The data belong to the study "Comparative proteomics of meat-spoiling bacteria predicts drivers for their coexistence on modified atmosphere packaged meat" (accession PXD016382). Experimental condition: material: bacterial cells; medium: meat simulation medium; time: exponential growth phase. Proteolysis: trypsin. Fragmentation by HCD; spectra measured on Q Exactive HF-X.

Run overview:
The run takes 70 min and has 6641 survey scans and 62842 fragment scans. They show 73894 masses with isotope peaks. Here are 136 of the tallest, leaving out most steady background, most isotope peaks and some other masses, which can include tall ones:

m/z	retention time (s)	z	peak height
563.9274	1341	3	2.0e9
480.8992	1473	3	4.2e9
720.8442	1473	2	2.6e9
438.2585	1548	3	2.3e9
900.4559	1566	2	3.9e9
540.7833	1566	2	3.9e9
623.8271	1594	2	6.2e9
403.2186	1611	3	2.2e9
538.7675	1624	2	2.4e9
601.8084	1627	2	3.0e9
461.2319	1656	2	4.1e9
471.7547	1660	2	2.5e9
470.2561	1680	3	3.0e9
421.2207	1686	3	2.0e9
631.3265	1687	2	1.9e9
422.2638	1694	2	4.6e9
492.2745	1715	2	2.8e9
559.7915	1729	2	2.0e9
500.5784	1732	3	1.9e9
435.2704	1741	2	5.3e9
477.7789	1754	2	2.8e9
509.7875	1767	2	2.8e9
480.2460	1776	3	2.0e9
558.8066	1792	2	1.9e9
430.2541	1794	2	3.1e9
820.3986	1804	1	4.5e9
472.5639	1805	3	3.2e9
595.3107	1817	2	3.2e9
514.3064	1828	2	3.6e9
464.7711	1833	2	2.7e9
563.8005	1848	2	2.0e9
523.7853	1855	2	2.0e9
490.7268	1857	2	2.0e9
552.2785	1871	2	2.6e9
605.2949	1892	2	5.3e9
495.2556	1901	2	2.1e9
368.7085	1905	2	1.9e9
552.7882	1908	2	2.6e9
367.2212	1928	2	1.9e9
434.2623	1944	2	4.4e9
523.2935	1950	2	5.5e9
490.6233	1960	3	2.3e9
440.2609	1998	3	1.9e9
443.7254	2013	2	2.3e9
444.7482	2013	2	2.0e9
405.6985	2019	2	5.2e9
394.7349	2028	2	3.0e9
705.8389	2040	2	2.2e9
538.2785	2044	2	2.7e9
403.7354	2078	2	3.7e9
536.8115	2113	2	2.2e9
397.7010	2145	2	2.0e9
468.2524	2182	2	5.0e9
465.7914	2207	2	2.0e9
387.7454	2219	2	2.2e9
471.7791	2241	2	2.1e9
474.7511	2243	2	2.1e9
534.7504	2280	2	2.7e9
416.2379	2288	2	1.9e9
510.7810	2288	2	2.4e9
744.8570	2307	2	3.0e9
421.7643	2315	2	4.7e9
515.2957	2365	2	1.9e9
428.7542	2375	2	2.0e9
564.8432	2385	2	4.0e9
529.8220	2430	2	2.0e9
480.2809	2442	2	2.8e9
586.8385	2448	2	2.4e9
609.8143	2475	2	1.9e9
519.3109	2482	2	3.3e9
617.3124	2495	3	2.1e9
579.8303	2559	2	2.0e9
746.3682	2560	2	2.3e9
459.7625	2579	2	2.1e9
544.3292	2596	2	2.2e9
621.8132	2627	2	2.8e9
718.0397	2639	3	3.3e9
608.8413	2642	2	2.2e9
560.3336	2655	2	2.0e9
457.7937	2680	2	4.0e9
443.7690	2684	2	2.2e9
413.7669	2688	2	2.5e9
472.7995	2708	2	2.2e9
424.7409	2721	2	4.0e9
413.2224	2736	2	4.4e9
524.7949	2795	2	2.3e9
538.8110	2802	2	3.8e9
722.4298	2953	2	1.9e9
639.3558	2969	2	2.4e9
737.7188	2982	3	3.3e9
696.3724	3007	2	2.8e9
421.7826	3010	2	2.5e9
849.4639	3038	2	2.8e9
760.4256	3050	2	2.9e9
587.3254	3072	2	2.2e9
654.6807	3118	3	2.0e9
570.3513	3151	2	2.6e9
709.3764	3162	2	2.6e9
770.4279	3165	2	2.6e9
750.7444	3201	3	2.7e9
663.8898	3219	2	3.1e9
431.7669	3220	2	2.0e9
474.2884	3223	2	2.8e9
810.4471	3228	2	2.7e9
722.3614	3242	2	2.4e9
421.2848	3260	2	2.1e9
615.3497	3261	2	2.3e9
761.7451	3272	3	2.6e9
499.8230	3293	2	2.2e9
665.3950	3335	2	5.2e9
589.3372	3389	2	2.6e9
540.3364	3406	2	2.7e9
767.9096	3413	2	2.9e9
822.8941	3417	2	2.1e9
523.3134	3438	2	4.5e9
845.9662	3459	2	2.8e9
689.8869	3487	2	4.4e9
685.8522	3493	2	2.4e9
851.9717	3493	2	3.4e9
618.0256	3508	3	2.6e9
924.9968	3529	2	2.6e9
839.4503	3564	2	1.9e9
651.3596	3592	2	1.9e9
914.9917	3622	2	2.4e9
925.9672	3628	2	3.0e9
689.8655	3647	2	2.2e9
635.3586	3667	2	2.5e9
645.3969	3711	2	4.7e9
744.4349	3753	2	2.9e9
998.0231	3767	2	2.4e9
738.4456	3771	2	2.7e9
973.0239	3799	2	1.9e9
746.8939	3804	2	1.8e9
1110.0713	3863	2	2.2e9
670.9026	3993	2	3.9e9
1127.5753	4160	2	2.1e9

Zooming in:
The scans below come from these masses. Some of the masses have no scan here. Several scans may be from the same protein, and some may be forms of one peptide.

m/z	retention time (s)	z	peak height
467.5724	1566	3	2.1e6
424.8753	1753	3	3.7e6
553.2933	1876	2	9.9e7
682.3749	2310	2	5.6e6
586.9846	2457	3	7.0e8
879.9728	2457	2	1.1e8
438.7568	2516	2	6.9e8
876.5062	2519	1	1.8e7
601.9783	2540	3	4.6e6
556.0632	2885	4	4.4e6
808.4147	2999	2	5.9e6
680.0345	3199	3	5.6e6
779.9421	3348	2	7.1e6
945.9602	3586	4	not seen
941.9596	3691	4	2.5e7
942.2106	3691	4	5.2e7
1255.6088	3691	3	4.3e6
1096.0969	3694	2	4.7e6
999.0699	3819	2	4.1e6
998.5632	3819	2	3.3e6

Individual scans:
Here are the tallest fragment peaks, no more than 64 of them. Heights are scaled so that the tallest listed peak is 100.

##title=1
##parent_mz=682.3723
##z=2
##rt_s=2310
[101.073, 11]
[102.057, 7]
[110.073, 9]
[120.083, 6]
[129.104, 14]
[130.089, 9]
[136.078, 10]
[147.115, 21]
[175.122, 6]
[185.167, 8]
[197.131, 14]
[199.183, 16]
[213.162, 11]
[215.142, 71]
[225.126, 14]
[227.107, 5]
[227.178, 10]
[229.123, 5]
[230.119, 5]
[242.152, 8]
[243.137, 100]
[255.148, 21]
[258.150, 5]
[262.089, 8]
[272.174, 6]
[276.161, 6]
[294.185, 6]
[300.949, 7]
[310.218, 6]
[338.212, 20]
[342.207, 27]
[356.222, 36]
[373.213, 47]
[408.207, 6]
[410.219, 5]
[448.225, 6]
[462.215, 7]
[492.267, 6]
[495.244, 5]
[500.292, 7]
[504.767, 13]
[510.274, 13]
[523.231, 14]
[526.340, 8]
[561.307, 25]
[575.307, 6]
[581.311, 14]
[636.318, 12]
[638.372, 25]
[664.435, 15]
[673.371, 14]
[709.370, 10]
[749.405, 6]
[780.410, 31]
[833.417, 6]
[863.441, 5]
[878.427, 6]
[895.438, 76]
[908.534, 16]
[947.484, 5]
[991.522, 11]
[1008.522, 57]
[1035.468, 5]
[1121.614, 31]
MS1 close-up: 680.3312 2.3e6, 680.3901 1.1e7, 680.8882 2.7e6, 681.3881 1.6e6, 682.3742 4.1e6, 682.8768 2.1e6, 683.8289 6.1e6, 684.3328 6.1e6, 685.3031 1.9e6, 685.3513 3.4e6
Match: ELLLDAQAHPEK
Conf.: 99%
Source protein: Formate acetyltransferase (pflB, A0AAW9KBM5)
Explained peaks: y1 147.115 | y2 276.161 | y3 373.213 | y4 510.274 | y5 581.311 | y6 709.370 | y7 780.410 | y8 895.438 | y8^2 448.225 | y9 1008.522 | y9^2 504.767 | y10 1121.614 | y10^2 561.307 | b2 243.137 | b3 356.222 | y1-H2O 129.104 | y1-NH3 130.089 | y2-H2O 258.150 | y4-H2O 492.267 | b2-H2O 225.126 | b3-H2O 338.212 | a1 102.057 | a2 215.142 | prec-H2O^2 673.371 | internal-LL-CO 199.183 | internal-PE 227.107 | internal-LL 227.178 | internal-LD 229.123 | internal-LLD 342.207 | internal-AQAH 408.207 | Imm-Q 101.073 | Imm-H 110.073

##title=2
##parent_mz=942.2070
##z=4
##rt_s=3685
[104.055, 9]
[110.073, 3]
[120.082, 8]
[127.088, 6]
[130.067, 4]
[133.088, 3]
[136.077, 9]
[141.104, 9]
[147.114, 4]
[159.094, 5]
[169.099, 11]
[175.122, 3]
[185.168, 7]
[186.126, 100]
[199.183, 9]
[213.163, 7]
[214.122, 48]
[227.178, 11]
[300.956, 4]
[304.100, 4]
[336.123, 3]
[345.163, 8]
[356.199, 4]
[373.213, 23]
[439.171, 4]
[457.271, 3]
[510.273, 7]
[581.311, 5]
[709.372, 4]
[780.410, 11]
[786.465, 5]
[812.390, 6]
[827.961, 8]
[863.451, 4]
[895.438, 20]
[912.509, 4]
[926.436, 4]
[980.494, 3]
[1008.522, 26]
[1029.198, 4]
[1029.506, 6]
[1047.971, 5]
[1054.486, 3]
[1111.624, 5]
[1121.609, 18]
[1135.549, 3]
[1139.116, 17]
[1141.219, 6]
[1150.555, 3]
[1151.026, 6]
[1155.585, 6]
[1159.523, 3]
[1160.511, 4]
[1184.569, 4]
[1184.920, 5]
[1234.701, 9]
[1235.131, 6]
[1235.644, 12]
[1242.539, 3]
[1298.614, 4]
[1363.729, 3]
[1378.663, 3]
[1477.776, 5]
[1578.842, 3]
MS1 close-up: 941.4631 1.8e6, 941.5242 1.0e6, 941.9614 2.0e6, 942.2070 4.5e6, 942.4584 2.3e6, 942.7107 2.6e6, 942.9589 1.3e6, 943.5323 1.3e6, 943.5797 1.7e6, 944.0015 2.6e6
Match: NVMDGYFDN[Deamidated]SGYHLNVNVFTNELLLDAQAHPEK
Conf.: 25%
Close rivals: NVMDGYFDNSGYHLN[Deamidated]VNVFTNELLLDAQAHPEK (confidence 20%); NVMDGYFDNSGYHLNVN[Deamidated]VFTNELLLDAQAHPEK (confidence 20%); NVMDGYFDNSGYHLNVNVFTNELLLDAQAHPEK as its M+1 isotope (confidence 20%)
The extra dalton could be deamidation or an isotope peak.
Source protein: Formate acetyltransferase (pflB, A0AAW9KBM5)
Explained peaks (top candidate): y1 147.114 | y3 373.213 | y4 510.273 | y5 581.311 | y6 709.372 | y7 780.410 | y8 895.438 | y9 1008.522 | y10 1121.609 | y11 1234.701 | y12 1363.729 | y13 1477.776 | y14 1578.842 | y15^2 863.451 | y26^3 980.494 | y27^3 1029.506 | y30^3 1141.219 | b2 214.122 | b3 345.163 | a2 186.126 | internal-LL-CO 199.183 | internal-LL 227.178 | internal-MDG 304.100 | internal-DGY 336.123 | Imm-M 104.055 | Imm-H 110.073 | Imm-F 120.082 | Imm-Y 136.077

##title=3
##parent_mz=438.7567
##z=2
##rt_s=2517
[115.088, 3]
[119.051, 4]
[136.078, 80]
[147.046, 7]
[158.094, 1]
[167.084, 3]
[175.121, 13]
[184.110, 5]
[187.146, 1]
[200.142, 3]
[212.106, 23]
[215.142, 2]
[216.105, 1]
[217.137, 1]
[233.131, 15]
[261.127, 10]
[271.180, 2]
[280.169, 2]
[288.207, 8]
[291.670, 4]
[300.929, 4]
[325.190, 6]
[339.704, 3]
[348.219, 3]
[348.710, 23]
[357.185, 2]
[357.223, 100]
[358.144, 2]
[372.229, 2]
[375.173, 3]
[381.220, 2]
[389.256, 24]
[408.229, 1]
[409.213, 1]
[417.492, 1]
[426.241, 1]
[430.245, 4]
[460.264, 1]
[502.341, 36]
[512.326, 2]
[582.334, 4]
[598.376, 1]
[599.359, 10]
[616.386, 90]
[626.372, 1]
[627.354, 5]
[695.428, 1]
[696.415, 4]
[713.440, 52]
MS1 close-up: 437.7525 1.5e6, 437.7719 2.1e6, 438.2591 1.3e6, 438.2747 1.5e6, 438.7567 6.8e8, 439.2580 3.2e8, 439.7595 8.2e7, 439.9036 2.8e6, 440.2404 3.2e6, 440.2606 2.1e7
Match: YPNLTIR
Conf.: 99%
Source protein: Formate acetyltransferase (pflB, A0AAW9KBM5)
Explained peaks: y1 175.121 | y2 288.207 | y3 389.256 | y4 502.341 | y5 616.386 | y6 713.440 | y6^2 357.223 | b2 261.127 | b3 375.173 | y1-NH3 158.094 | y2-NH3 271.180 | y3-NH3 372.229 | y5-H2O 598.376 | y5-NH3 599.359 | y6-H2O 695.428 | y6-NH3 696.415 | y6-H2O^2 348.219 | y6-NH3^2 348.710 | b3-NH3 358.144 | a2 233.131 | prec-NH3^2 430.245 | internal-PN-CO 184.110 | internal-LT-CO 187.146 | internal-PN 212.106 | internal-LT 215.142 | internal-PNL 325.190 | internal-PNLT 426.241 | Imm-Y 136.078

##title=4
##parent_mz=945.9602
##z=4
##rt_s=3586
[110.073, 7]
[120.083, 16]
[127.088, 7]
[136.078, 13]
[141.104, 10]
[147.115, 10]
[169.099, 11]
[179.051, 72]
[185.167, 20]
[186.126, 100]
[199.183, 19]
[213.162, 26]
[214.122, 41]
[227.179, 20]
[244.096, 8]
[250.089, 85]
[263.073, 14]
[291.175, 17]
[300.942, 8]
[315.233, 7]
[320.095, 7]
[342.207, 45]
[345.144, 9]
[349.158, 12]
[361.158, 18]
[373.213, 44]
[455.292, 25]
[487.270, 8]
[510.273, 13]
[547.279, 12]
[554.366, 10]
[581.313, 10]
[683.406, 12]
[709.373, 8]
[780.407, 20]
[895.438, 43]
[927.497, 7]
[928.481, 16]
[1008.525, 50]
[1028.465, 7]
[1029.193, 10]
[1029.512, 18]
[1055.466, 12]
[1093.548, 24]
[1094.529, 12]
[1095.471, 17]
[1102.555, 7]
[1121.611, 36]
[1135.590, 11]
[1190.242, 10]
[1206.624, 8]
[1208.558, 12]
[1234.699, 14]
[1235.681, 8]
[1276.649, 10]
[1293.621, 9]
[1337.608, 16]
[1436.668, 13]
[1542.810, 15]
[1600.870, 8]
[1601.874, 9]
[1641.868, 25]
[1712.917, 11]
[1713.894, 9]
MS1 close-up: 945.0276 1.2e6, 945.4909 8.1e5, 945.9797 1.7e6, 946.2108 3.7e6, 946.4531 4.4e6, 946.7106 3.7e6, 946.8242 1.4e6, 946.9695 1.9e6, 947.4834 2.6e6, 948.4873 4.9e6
Relative to scan 1, the neutral mass is about 2417.08 Da heavier. The peaks in common include that scan's y3, y4, y5, y6, y7, y8, y9 and y10.
Match: NVM[Oxidation]DGYFDNSGYHLNVNVFTNELLLDAQAHPEK
Conf.: 90%
Source protein: Formate acetyltransferase (pflB, A0AAW9KBM5)
Explained peaks: y1 147.115 | y3 373.213 | y4 510.273 | y5 581.313 | y6 709.373 | y7 780.407 | y8 895.438 | y9 1008.525 | y10 1121.611 | y11 1234.699 | y27^3 1029.193 | y29^3 1102.555 | b2 214.122 | b3 361.158 | b18^2 1028.465 | a2 186.126 | internal-M[Oxidation]DG 320.095 | internal-LLD 342.207 | internal-TNE 345.144 | internal-LLLD 455.292 | Imm-H 110.073 | Imm-F 120.083 | Imm-Y 136.078

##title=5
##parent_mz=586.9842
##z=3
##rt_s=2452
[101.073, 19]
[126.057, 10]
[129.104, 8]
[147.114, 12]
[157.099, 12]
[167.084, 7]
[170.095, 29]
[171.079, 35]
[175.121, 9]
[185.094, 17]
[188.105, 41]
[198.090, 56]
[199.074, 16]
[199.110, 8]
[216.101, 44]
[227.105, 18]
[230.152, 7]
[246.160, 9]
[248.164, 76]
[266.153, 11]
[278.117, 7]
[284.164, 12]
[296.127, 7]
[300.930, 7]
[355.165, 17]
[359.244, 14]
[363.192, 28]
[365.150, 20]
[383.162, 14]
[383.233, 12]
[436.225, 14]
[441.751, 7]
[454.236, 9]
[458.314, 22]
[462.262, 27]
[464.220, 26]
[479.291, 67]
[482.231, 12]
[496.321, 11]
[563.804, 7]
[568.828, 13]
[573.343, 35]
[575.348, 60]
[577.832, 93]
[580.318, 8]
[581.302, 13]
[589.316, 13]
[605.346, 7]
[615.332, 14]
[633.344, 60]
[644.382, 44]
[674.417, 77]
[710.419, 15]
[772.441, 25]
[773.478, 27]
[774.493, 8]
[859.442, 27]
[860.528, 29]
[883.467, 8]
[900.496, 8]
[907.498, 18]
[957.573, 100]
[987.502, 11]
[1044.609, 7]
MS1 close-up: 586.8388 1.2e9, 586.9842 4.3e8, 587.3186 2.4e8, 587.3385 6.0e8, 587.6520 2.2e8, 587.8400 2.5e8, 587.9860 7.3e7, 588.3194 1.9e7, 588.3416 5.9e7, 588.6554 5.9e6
Match: FRDLTPEQQADVIAR
Conf.: 99%
Source protein: Formate acetyltransferase (pflB, A0AAW9KBM5)
Explained peaks: y1 175.121 | y2 246.160 | y3 359.244 | y4 458.314 | y5 573.343 | y6 644.382 | y7 772.441 | y8 900.496 | y10^2 563.804 | b5 633.344 | b7 859.442 | b8 987.502 | y8-NH3 883.467 | y8-H2O^2 441.751 | b5-H2O 615.332 | a5 605.346 | prec-NH3^3 581.302 | internal-PEQ 355.165 | Imm-Q 101.073
Further peaks fit a co-eluting peptide: QSPSVVLVDTK, 2+, precursor 586.84. Ions: y1 147.114 | b2 216.101 | y2 248.164 | y3 363.192 | y4 462.262 | y5 575.348 | y6 674.417 | y9 957.573 | y10 1044.609

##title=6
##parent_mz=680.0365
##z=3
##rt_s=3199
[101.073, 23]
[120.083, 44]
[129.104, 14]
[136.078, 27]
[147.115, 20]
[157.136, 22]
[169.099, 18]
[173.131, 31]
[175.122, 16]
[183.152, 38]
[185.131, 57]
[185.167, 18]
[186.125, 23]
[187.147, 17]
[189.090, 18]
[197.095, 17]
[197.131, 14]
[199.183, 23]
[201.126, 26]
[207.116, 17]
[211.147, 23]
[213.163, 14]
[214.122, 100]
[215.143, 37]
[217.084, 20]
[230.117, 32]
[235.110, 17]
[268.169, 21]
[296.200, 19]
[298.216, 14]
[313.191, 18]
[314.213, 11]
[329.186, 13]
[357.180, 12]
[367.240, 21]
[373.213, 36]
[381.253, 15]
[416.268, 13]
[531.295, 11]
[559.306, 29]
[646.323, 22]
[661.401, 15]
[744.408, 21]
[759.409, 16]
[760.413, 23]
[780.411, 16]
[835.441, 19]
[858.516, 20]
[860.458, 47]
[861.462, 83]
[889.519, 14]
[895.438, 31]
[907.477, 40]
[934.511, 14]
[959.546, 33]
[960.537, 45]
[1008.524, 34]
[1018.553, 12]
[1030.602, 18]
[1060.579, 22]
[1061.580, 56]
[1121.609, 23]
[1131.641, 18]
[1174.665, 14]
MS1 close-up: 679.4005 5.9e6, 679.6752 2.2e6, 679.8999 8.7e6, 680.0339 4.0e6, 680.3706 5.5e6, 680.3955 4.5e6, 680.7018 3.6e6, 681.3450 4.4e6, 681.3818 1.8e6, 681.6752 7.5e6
Relative to scan 1, the neutral mass is about 674.36 Da heavier. Shared peaks include scan 1's y1, y3, y7, y8, y9 and y10.
Match: VNVFTNELLLDAQAHPEK
Conf.: 90%
Source protein: Formate acetyltransferase (pflB, A0AAW9KBM5)
Explained peaks: y1 147.115 | y3 373.213 | y7 780.411 | y8 895.438 | y9 1008.524 | y10 1121.609 | b2 214.122 | b3 313.191 | y1-H2O 129.104 | b2-NH3 197.095 | a2 186.125 | internal-NEL 357.180 | Imm-Q 101.073 | Imm-F 120.083

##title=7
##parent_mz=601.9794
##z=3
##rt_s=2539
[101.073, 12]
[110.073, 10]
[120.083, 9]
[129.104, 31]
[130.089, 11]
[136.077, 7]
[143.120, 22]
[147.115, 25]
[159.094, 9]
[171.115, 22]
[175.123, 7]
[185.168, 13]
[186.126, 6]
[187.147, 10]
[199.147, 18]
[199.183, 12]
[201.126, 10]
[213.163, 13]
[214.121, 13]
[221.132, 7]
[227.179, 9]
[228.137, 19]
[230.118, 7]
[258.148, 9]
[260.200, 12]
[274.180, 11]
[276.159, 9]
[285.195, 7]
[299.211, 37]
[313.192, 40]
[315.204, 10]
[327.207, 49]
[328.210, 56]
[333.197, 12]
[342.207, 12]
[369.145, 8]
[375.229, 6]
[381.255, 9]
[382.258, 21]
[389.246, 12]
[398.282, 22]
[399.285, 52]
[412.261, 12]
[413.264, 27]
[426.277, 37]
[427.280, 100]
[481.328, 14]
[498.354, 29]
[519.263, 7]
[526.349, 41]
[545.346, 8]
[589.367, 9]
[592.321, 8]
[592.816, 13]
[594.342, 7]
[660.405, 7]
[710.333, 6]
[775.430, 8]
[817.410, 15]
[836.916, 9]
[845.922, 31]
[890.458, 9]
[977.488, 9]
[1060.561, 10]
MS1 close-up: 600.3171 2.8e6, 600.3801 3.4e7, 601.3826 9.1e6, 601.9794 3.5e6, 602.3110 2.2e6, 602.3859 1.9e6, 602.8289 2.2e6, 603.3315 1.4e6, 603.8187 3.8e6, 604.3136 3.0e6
Match: LGSNEDKGLDDASILEK
Conf.: 99%
Source protein: P-type Ca(2+) transporter (RAK27_07085, A0AAW9K1W7)
Explained peaks: y1 147.115 | y2 276.159 | y3 389.246 | y5 589.367 | y6 660.405 | y7 775.430 | y8 890.458 | y10 1060.561 | y15^2 817.410 | y16^2 845.922 | b2 171.115 | b3 258.148 | y1-H2O 129.104 | y1-NH3 130.089 | y16-H2O^2 836.916 | a2 143.120

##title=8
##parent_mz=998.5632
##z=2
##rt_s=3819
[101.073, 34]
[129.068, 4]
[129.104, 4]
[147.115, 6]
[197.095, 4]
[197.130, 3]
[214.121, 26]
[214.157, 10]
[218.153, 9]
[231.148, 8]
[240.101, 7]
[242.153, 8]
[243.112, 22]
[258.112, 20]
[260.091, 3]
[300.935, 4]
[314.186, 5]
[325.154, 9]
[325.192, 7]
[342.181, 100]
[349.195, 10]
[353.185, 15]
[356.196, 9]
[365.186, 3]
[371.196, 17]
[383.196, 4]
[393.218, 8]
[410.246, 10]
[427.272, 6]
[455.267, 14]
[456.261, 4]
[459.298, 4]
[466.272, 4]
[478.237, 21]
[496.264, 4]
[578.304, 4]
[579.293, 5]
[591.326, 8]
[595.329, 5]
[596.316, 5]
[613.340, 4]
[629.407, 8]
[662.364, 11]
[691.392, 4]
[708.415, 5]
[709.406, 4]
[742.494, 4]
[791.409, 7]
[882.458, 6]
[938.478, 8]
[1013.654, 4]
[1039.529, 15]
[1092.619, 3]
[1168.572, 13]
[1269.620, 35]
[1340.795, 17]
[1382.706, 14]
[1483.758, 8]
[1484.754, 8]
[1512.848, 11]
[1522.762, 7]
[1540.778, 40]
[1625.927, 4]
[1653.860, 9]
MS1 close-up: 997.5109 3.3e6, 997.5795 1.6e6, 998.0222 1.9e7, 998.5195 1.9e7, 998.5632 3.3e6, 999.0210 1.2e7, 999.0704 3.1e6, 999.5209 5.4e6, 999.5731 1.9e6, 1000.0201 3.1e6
Match: EQIIGDPTESAIIGLLQAK
Conf.: 99%
Source protein: P-type Ca(2+) transporter (RAK27_07085, A0AAW9K1W7)
Explained peaks: y1 147.115 | y2 218.153 | y4 459.298 | y6 629.407 | y7 742.494 | y10 1013.654 | y13 1340.795 | y15 1512.848 | y16 1625.927 | b2 258.112 | b3 371.196 | y1-H2O 129.104 | b2-H2O 240.101 | b3-H2O 353.185 | b4-H2O 466.272 | Imm-Q 101.073
Further peaks fit a co-eluting peptide: VNQIGTLTETFEAIEMAK, 2+, precursor 998.02. Ions: b2 214.121 | b3 342.181 | y3 349.195 | b4 455.267 | y4 478.237 | y5 591.326 | b6 613.340 | y6 662.364 | y7 791.409 | y8 938.478 | y9 1039.529 | y10 1168.572 | y11 1269.620 | y12 1382.706 | y13 1483.758 | y14 1540.778 | y15 1653.860

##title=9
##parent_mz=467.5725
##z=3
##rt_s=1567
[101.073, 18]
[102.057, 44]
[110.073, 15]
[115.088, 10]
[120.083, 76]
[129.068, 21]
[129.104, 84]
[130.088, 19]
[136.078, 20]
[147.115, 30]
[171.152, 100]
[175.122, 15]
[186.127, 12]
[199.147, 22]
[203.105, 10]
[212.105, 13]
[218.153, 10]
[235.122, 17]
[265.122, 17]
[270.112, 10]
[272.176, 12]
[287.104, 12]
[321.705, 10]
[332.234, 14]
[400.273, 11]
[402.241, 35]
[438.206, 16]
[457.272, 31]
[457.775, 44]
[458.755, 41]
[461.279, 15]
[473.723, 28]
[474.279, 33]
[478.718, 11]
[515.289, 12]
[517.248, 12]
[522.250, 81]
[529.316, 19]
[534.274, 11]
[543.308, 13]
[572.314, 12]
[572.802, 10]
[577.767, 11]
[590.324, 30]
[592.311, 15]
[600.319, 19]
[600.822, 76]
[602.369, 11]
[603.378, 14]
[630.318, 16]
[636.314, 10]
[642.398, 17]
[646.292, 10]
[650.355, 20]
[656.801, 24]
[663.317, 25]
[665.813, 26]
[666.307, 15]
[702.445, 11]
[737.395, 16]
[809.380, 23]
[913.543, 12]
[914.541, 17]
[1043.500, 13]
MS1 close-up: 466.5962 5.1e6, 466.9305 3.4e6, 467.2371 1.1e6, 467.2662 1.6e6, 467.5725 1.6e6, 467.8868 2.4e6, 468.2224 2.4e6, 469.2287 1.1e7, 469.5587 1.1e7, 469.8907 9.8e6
Match: KYGANEFEEGKK as its M+1 isotope
Conf.: 99%
Source protein: P-type Ca(2+) transporter (RAK27_07085, A0AAW9K1W7)
Explained peaks: y1 147.115 | y3 332.234 | y4 461.279 | y5 590.324 | y6 737.395 | y11^2 636.314 | b5 534.274 | b6 663.317 | y1-H2O 129.104 | y1-NH3 130.088 | y5-H2O 572.314 | b5-NH3 517.248 | b6-NH3 646.292 | Imm-E 102.057 | Imm-F 120.083 | Imm-Y 136.078

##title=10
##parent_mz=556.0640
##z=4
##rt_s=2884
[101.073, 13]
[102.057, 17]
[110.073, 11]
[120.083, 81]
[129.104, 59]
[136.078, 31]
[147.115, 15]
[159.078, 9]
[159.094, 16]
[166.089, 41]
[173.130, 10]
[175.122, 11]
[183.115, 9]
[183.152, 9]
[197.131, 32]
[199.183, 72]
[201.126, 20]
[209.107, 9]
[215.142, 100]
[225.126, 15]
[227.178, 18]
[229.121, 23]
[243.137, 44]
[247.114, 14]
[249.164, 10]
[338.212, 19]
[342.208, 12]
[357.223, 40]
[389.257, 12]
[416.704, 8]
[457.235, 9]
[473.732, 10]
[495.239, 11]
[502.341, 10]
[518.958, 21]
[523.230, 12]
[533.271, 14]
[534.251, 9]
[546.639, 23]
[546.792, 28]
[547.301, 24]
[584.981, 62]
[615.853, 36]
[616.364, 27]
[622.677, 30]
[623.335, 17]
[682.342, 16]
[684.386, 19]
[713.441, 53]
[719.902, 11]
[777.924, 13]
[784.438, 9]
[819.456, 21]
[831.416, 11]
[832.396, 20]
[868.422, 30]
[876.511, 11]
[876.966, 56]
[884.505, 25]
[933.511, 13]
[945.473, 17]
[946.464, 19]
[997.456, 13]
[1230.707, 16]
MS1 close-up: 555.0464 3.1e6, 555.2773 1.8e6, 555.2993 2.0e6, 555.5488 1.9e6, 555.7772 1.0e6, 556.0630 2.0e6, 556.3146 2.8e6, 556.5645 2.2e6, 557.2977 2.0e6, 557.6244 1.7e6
Compared with scan 1, this peptide measures about 857.50 Da heavier. Recurring here: scan 1's b2. Moved by the same mass, divided by the ion's charge: scan 1's y3 to 1230.707 (y10 here), y8^2 to 876.966 (y15^2 here), y9^2 to 933.511 (y16^2 here).
Match: ELLLDAQAHPEKYPNLTIR
Conf.: 99%
Source protein: Formate acetyltransferase (pflB, A0AAW9KBM5)
Explained peaks: y1 175.122 | y3 389.257 | y4 502.341 | y6 713.441 | y6^2 357.223 | y7 876.511 | y10 1230.707 | y10^2 615.853 | y11^2 684.386 | y12^2 719.902 | y14^2 819.456 | y14^3 546.639 | y15^2 876.966 | y15^3 584.981 | y16^2 933.511 | y16^3 622.677 | b2 243.137 | b2-H2O 225.126 | b3-H2O 338.212 | a1 102.057 | a2 215.142 | internal-LL-CO 199.183 | internal-LD-CO 201.126 | internal-AH 209.107 | internal-LL 227.178 | internal-LD 229.121 | internal-LLD 342.208 | Imm-Q 101.073 | Imm-H 110.073 | Imm-Y 136.078

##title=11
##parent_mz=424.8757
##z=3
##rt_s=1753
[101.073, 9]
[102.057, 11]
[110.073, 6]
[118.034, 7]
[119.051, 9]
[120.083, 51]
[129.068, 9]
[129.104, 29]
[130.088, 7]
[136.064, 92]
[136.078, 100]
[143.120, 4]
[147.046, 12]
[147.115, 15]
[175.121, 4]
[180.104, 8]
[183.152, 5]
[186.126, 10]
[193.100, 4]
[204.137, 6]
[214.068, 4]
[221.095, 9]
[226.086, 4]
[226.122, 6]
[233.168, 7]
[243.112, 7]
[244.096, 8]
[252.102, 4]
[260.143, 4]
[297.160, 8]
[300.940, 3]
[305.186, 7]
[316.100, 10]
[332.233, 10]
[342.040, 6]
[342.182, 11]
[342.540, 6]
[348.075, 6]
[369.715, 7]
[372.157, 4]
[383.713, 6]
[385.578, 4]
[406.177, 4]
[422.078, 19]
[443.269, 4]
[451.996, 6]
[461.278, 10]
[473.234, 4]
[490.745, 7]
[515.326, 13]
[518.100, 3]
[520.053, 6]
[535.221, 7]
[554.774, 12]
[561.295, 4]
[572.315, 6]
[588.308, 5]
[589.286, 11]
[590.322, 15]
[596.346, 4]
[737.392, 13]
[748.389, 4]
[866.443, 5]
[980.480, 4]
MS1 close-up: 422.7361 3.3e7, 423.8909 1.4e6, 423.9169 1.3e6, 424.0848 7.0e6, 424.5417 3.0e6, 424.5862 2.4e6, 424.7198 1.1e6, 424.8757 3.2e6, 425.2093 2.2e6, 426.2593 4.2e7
Match: YGANEFEEGKK as its M+1 isotope
Conf.: 98%
Source protein: P-type Ca(2+) transporter (RAK27_07085, A0AAW9K1W7)
Explained peaks: y1 147.115 | y3 332.233 | y4 461.278 | y5 590.322 | y6 737.392 | y7 866.443 | y8 980.480 | y8^2 490.745 | y10^2 554.774 | b2 221.095 | b4 406.177 | b5 535.221 | y1-H2O 129.104 | y1-NH3 130.088 | y4-H2O 443.269 | y5-H2O 572.315 | a2 193.100 | internal-GAN 243.112 | internal-GANE 372.157 | Imm-E 102.057 | Imm-F 120.083 | Imm-Y 136.078

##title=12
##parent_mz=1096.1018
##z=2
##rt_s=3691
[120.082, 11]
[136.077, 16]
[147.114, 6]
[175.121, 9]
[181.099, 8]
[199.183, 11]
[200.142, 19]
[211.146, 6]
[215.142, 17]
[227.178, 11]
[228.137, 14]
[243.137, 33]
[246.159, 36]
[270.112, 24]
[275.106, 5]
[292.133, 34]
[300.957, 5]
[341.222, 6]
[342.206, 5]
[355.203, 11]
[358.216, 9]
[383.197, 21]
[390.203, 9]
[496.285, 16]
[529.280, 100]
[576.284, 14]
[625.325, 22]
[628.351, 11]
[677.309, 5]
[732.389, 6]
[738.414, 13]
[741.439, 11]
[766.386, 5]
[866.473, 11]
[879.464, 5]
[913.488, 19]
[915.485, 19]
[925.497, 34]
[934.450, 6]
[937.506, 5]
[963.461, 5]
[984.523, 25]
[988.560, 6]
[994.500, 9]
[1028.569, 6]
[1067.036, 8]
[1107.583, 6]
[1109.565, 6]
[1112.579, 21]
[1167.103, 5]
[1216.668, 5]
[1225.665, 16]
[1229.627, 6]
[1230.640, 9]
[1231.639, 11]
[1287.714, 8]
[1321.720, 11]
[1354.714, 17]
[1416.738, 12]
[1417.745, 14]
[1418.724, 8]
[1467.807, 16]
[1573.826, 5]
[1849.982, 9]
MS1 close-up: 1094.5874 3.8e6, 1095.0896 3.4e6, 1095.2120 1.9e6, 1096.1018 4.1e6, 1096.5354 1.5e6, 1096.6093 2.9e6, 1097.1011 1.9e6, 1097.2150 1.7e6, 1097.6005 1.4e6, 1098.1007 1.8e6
Match: ELVPGDIIELQAGDLVPADAR
Conf.: 99%
Source protein: P-type Ca(2+) transporter (RAK27_07085, A0AAW9K1W7)
Explained peaks: y1 175.121 | y2 246.159 | y5 529.280 | y6 628.351 | y7 741.439 | y9 913.488 | y10 984.523 | y11 1112.579 | y12 1225.665 | y13 1354.714 | y14 1467.807 | y18 1849.982 | y18^2 925.497 | b2 243.137 | b3 342.206 | b5 496.285 | a2 215.142 | internal-II-CO 199.183 | internal-II 227.178 | internal-PGD 270.112 | internal-PGDI 383.197 | internal-PGDIIE 625.325

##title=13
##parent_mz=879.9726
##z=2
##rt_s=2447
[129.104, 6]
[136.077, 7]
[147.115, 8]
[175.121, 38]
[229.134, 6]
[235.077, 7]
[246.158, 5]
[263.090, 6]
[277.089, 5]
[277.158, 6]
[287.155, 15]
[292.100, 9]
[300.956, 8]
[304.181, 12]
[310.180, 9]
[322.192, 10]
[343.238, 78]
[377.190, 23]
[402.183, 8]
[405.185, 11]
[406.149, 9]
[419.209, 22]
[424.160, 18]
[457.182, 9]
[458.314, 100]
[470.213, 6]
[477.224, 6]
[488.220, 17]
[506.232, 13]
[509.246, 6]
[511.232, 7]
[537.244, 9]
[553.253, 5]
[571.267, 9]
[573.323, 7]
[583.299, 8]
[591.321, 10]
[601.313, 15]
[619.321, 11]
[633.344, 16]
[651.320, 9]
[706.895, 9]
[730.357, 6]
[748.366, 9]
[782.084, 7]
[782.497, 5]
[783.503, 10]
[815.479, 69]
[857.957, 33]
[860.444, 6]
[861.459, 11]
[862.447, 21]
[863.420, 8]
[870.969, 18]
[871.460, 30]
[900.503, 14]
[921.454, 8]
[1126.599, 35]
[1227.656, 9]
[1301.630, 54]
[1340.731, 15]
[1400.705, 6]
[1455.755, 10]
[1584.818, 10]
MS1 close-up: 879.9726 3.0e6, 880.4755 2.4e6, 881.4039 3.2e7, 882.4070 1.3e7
The same neutral mass as scan 5, at another charge and at about the same time. The peaks in common include scan 5's b5, y1, y2, y4 and y8.
Match: FRDLTPEQQADVIAR
Conf.: 99%
Source protein: Formate acetyltransferase (pflB, A0AAW9KBM5)
Explained peaks: y1 175.121 | y2 246.158 | y4 458.314 | y8 900.503 | y10 1126.599 | y11 1227.656 | y12 1340.731 | y13 1455.755 | b2 304.181 | b3 419.209 | b5 633.344 | b11 1301.630 | b11^2 651.320 | b12 1400.705 | b14 1584.818 | y2-NH3 229.134 | b2-NH3 287.155 | b3-NH3 402.183 | prec-H2O^2 870.969 | prec-NH3^2 871.460

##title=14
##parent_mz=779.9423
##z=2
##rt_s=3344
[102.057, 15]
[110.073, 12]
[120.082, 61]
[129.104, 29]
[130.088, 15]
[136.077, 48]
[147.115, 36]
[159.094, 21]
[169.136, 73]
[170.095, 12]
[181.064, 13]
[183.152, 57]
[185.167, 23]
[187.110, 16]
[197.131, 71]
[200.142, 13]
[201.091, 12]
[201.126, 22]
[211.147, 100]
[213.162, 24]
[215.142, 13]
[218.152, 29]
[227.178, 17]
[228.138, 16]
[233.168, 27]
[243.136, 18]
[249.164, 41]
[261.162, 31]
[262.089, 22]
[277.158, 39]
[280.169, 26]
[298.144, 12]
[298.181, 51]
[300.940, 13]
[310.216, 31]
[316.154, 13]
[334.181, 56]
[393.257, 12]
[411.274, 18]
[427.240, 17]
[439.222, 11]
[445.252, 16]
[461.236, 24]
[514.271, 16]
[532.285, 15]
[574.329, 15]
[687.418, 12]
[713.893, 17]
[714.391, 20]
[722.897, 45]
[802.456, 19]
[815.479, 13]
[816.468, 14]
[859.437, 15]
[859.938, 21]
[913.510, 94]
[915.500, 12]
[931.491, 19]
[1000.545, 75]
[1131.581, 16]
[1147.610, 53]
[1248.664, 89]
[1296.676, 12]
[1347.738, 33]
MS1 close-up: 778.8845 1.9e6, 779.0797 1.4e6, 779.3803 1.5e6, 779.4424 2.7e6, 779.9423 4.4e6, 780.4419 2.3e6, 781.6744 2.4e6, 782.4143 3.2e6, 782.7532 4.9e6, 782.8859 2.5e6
Match: IPVTFSPELLNEAK as its M+1 isotope
Conf.: 99%
Source protein: P-type Ca(2+) transporter (RAK27_07085, A0AAW9K1W7)
Explained peaks: y1 147.115 | y2 218.152 | y4 461.236 | y5 574.329 | y6 687.418 | y8 913.510 | y9 1000.545 | y10 1147.610 | y11 1248.664 | y12 1347.738 | y13^2 722.897 | b2 211.147 | b3 310.216 | y1-H2O 129.104 | y1-NH3 130.088 | y2-H2O 200.142 | y2-NH3 201.126 | y13-H2O^2 713.893 | b4-H2O 393.257 | a2 183.152 | internal-PV-CO 169.136 | internal-PV 197.131 | internal-EA 201.091 | internal-EL-CO 215.142 | internal-LL 227.178 | internal-LN 228.138 | internal-EL 243.136 | internal-PVT-H2O 280.169 | internal-PVT 298.181 | internal-PVTF 445.252 | internal-PVTFS 532.285 | Imm-E 102.057 | Imm-F 120.082 | y13-H2O^2 M+1 714.391

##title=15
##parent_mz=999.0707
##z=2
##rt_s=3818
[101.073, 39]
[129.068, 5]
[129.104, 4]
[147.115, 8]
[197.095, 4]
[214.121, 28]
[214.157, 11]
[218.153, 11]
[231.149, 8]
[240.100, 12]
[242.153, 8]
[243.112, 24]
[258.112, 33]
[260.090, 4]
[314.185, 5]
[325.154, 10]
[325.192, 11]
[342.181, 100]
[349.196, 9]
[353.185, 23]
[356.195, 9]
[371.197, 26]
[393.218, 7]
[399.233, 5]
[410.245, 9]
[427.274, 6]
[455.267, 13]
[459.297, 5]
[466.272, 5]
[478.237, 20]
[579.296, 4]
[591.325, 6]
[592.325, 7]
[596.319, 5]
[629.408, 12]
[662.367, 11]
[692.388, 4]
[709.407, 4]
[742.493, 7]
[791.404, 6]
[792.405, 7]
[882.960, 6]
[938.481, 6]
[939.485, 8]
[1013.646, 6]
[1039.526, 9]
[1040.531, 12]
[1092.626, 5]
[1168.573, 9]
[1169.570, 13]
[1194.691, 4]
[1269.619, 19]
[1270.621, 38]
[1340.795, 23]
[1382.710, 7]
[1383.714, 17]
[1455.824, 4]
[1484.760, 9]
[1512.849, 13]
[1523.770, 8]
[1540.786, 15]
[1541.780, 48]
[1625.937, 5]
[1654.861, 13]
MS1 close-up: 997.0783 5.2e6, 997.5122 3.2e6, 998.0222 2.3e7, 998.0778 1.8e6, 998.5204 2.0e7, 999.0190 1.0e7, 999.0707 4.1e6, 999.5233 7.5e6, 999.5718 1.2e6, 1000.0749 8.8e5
Match: EQIIGDPTESAIIGLLQAK as its M+1 isotope
Conf.: 99%
Source protein: P-type Ca(2+) transporter (RAK27_07085, A0AAW9K1W7)
Explained peaks: y1 147.115 | y2 218.153 | y4 459.297 | y6 629.408 | y7 742.493 | y10 1013.646 | y13 1340.795 | y14 1455.824 | y15 1512.849 | y16 1625.937 | b2 258.112 | b3 371.197 | y1-H2O 129.104 | b2-H2O 240.100 | b3-H2O 353.185 | b4-H2O 466.272 | Imm-Q 101.073

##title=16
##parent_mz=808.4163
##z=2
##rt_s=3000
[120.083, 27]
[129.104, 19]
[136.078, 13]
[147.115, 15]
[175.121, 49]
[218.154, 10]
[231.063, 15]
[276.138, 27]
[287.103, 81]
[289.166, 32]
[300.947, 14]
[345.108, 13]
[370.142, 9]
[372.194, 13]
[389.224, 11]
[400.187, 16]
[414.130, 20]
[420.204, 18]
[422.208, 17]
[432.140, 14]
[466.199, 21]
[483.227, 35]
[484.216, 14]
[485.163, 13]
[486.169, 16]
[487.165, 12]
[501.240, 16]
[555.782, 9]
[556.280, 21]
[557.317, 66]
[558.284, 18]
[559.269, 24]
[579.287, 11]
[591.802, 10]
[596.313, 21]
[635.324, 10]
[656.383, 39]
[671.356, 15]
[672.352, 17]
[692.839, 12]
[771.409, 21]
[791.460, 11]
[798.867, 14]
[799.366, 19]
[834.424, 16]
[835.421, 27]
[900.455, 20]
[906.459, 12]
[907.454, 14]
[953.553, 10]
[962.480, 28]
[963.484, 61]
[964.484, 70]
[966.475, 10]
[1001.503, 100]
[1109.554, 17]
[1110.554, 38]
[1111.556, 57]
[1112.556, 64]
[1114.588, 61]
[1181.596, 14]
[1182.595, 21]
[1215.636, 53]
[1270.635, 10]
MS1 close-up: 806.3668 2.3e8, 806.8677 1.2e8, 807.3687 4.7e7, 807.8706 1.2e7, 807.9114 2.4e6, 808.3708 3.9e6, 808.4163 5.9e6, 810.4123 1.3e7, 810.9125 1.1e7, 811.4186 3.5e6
Match: DGNLTITEDVPLGDR as its M+1 isotope
Conf.: 99%
Source protein: P-type Ca(2+) transporter (RAK27_07085, A0AAW9K1W7)
Explained peaks: y1 175.121 | y5 557.317 | y6 656.383 | y7 771.409 | y8 900.455 | y9 1001.503 | y10 1114.588 | y11 1215.636 | b3 287.103 | b4 400.187 | b5 501.240 | b5-H2O 483.227 | b5-NH3 484.216 | b6-H2O 596.313 | a4 372.194

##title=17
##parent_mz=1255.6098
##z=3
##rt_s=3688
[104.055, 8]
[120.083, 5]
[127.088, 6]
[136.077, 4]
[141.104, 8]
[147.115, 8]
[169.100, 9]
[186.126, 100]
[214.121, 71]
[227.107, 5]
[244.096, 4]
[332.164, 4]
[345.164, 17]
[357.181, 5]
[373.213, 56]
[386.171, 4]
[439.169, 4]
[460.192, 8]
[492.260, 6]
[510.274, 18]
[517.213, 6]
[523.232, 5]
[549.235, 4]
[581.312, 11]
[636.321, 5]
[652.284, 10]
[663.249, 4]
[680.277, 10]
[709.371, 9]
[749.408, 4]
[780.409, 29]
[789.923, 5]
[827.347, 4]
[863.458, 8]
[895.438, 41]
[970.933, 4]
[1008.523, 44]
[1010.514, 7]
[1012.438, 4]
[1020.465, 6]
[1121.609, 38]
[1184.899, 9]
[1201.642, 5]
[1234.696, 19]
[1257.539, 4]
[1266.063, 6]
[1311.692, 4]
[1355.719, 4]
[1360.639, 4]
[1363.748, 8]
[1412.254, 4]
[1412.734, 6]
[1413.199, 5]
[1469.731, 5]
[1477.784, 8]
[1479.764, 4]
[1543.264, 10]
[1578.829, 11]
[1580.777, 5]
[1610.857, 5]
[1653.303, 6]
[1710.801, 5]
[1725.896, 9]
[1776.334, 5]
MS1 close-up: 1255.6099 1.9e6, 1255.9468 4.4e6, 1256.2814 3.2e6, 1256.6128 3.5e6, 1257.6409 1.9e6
Compared with scan 4, this peptide measures about 16.00 Da lighter. The peaks in common include that scan's y4, y5, y6, y7, y8, y9, y10 and y11. Shifted by that mass, divided by the ion's charge: scan 4's b18^2 to 1020.465.
Match: NVMDGYFDNSGYHLNVNVFTNELLLDAQAHPEK
Conf.: 99%
Source protein: Formate acetyltransferase (pflB, A0AAW9KBM5)
Explained peaks: y1 147.115 | y3 373.213 | y4 510.274 | y5 581.312 | y6 709.371 | y7 780.409 | y8 895.438 | y9 1008.523 | y10 1121.609 | y11 1234.696 | y12 1363.748 | y13 1477.784 | y14 1578.829 | y14^2 789.923 | y15 1725.896 | y15^2 863.458 | y21^2 1201.642 | y23^2 1311.692 | y26^2 1469.731 | y27^2 1543.264 | y29^2 1653.303 | y31^2 1776.334 | b2 214.121 | b3 345.164 | b4 460.192 | b5 517.213 | b6 680.277 | b7 827.347 | b17^2 970.933 | b18^2 1020.465 | b22^2 1266.063 | y4-H2O 492.260 | b6-NH3 663.249 | b22-NH3^2 1257.539 | a2 186.126 | a6 652.284 | internal-PE 227.107 | internal-NE 244.096 | internal-NEL 357.181 | internal-DAQA 386.171 | Imm-M 104.055 | Imm-F 120.083 | Imm-Y 136.077

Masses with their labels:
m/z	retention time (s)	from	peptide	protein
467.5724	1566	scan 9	KYGANEFEEGKK as its M+1 isotope	P-type Ca(2+) transporter (A0AAW9K1W7)
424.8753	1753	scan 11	YGANEFEEGKK as its M+1 isotope	P-type Ca(2+) transporter (A0AAW9K1W7)
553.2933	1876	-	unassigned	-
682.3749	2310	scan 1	ELLLDAQAHPEK	pflB
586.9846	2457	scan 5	FRDLTPEQQADVIAR	pflB
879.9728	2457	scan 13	FRDLTPEQQADVIAR	pflB
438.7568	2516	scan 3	YPNLTIR	pflB
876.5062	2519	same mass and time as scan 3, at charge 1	YPNLTIR	pflB
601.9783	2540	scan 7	LGSNEDKGLDDASILEK	P-type Ca(2+) transporter (A0AAW9K1W7)
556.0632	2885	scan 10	ELLLDAQAHPEKYPNLTIR	pflB
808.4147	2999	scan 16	DGNLTITEDVPLGDR as its M+1 isotope	P-type Ca(2+) transporter (A0AAW9K1W7)
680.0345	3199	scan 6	VNVFTNELLLDAQAHPEK	pflB
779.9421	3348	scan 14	IPVTFSPELLNEAK as its M+1 isotope	P-type Ca(2+) transporter (A0AAW9K1W7)
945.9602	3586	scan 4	NVM[Oxidation]DGYFDNSGYHLNVNVFTNELLLDAQAHPEK	pflB
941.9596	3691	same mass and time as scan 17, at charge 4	NVMDGYFDNSGYHLNVNVFTNELLLDAQAHPEK	pflB
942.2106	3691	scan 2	NVMDGYFDN[Deamidated]SGYHLNVNVFTNELLLDAQAHPEK (uncertain)	pflB
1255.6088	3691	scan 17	NVMDGYFDNSGYHLNVNVFTNELLLDAQAHPEK	pflB
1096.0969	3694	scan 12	ELVPGDIIELQAGDLVPADAR	P-type Ca(2+) transporter (A0AAW9K1W7)
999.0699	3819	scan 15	EQIIGDPTESAIIGLLQAK as its M+1 isotope	P-type Ca(2+) transporter (A0AAW9K1W7)
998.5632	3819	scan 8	EQIIGDPTESAIIGLLQAK	P-type Ca(2+) transporter (A0AAW9K1W7)

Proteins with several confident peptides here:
- Scans 1, 2, 3, 4, 5, 6, 10, 13 and 17: 6 peptides of Formate acetyltransferase (pflB, A0AAW9KBM5). These scans cover residues 681-720 and 728-742 of its 748 residues.
- Scans 7, 8, 9, 11, 12, 14, 15 and 16: 7 peptides of P-type Ca(2+) transporter (RAK27_07085, A0AAW9K1W7). These scans cover residues 15-31, 34-45, 136-156, 180-194, 387-405 and 452-465 of its 873 residues.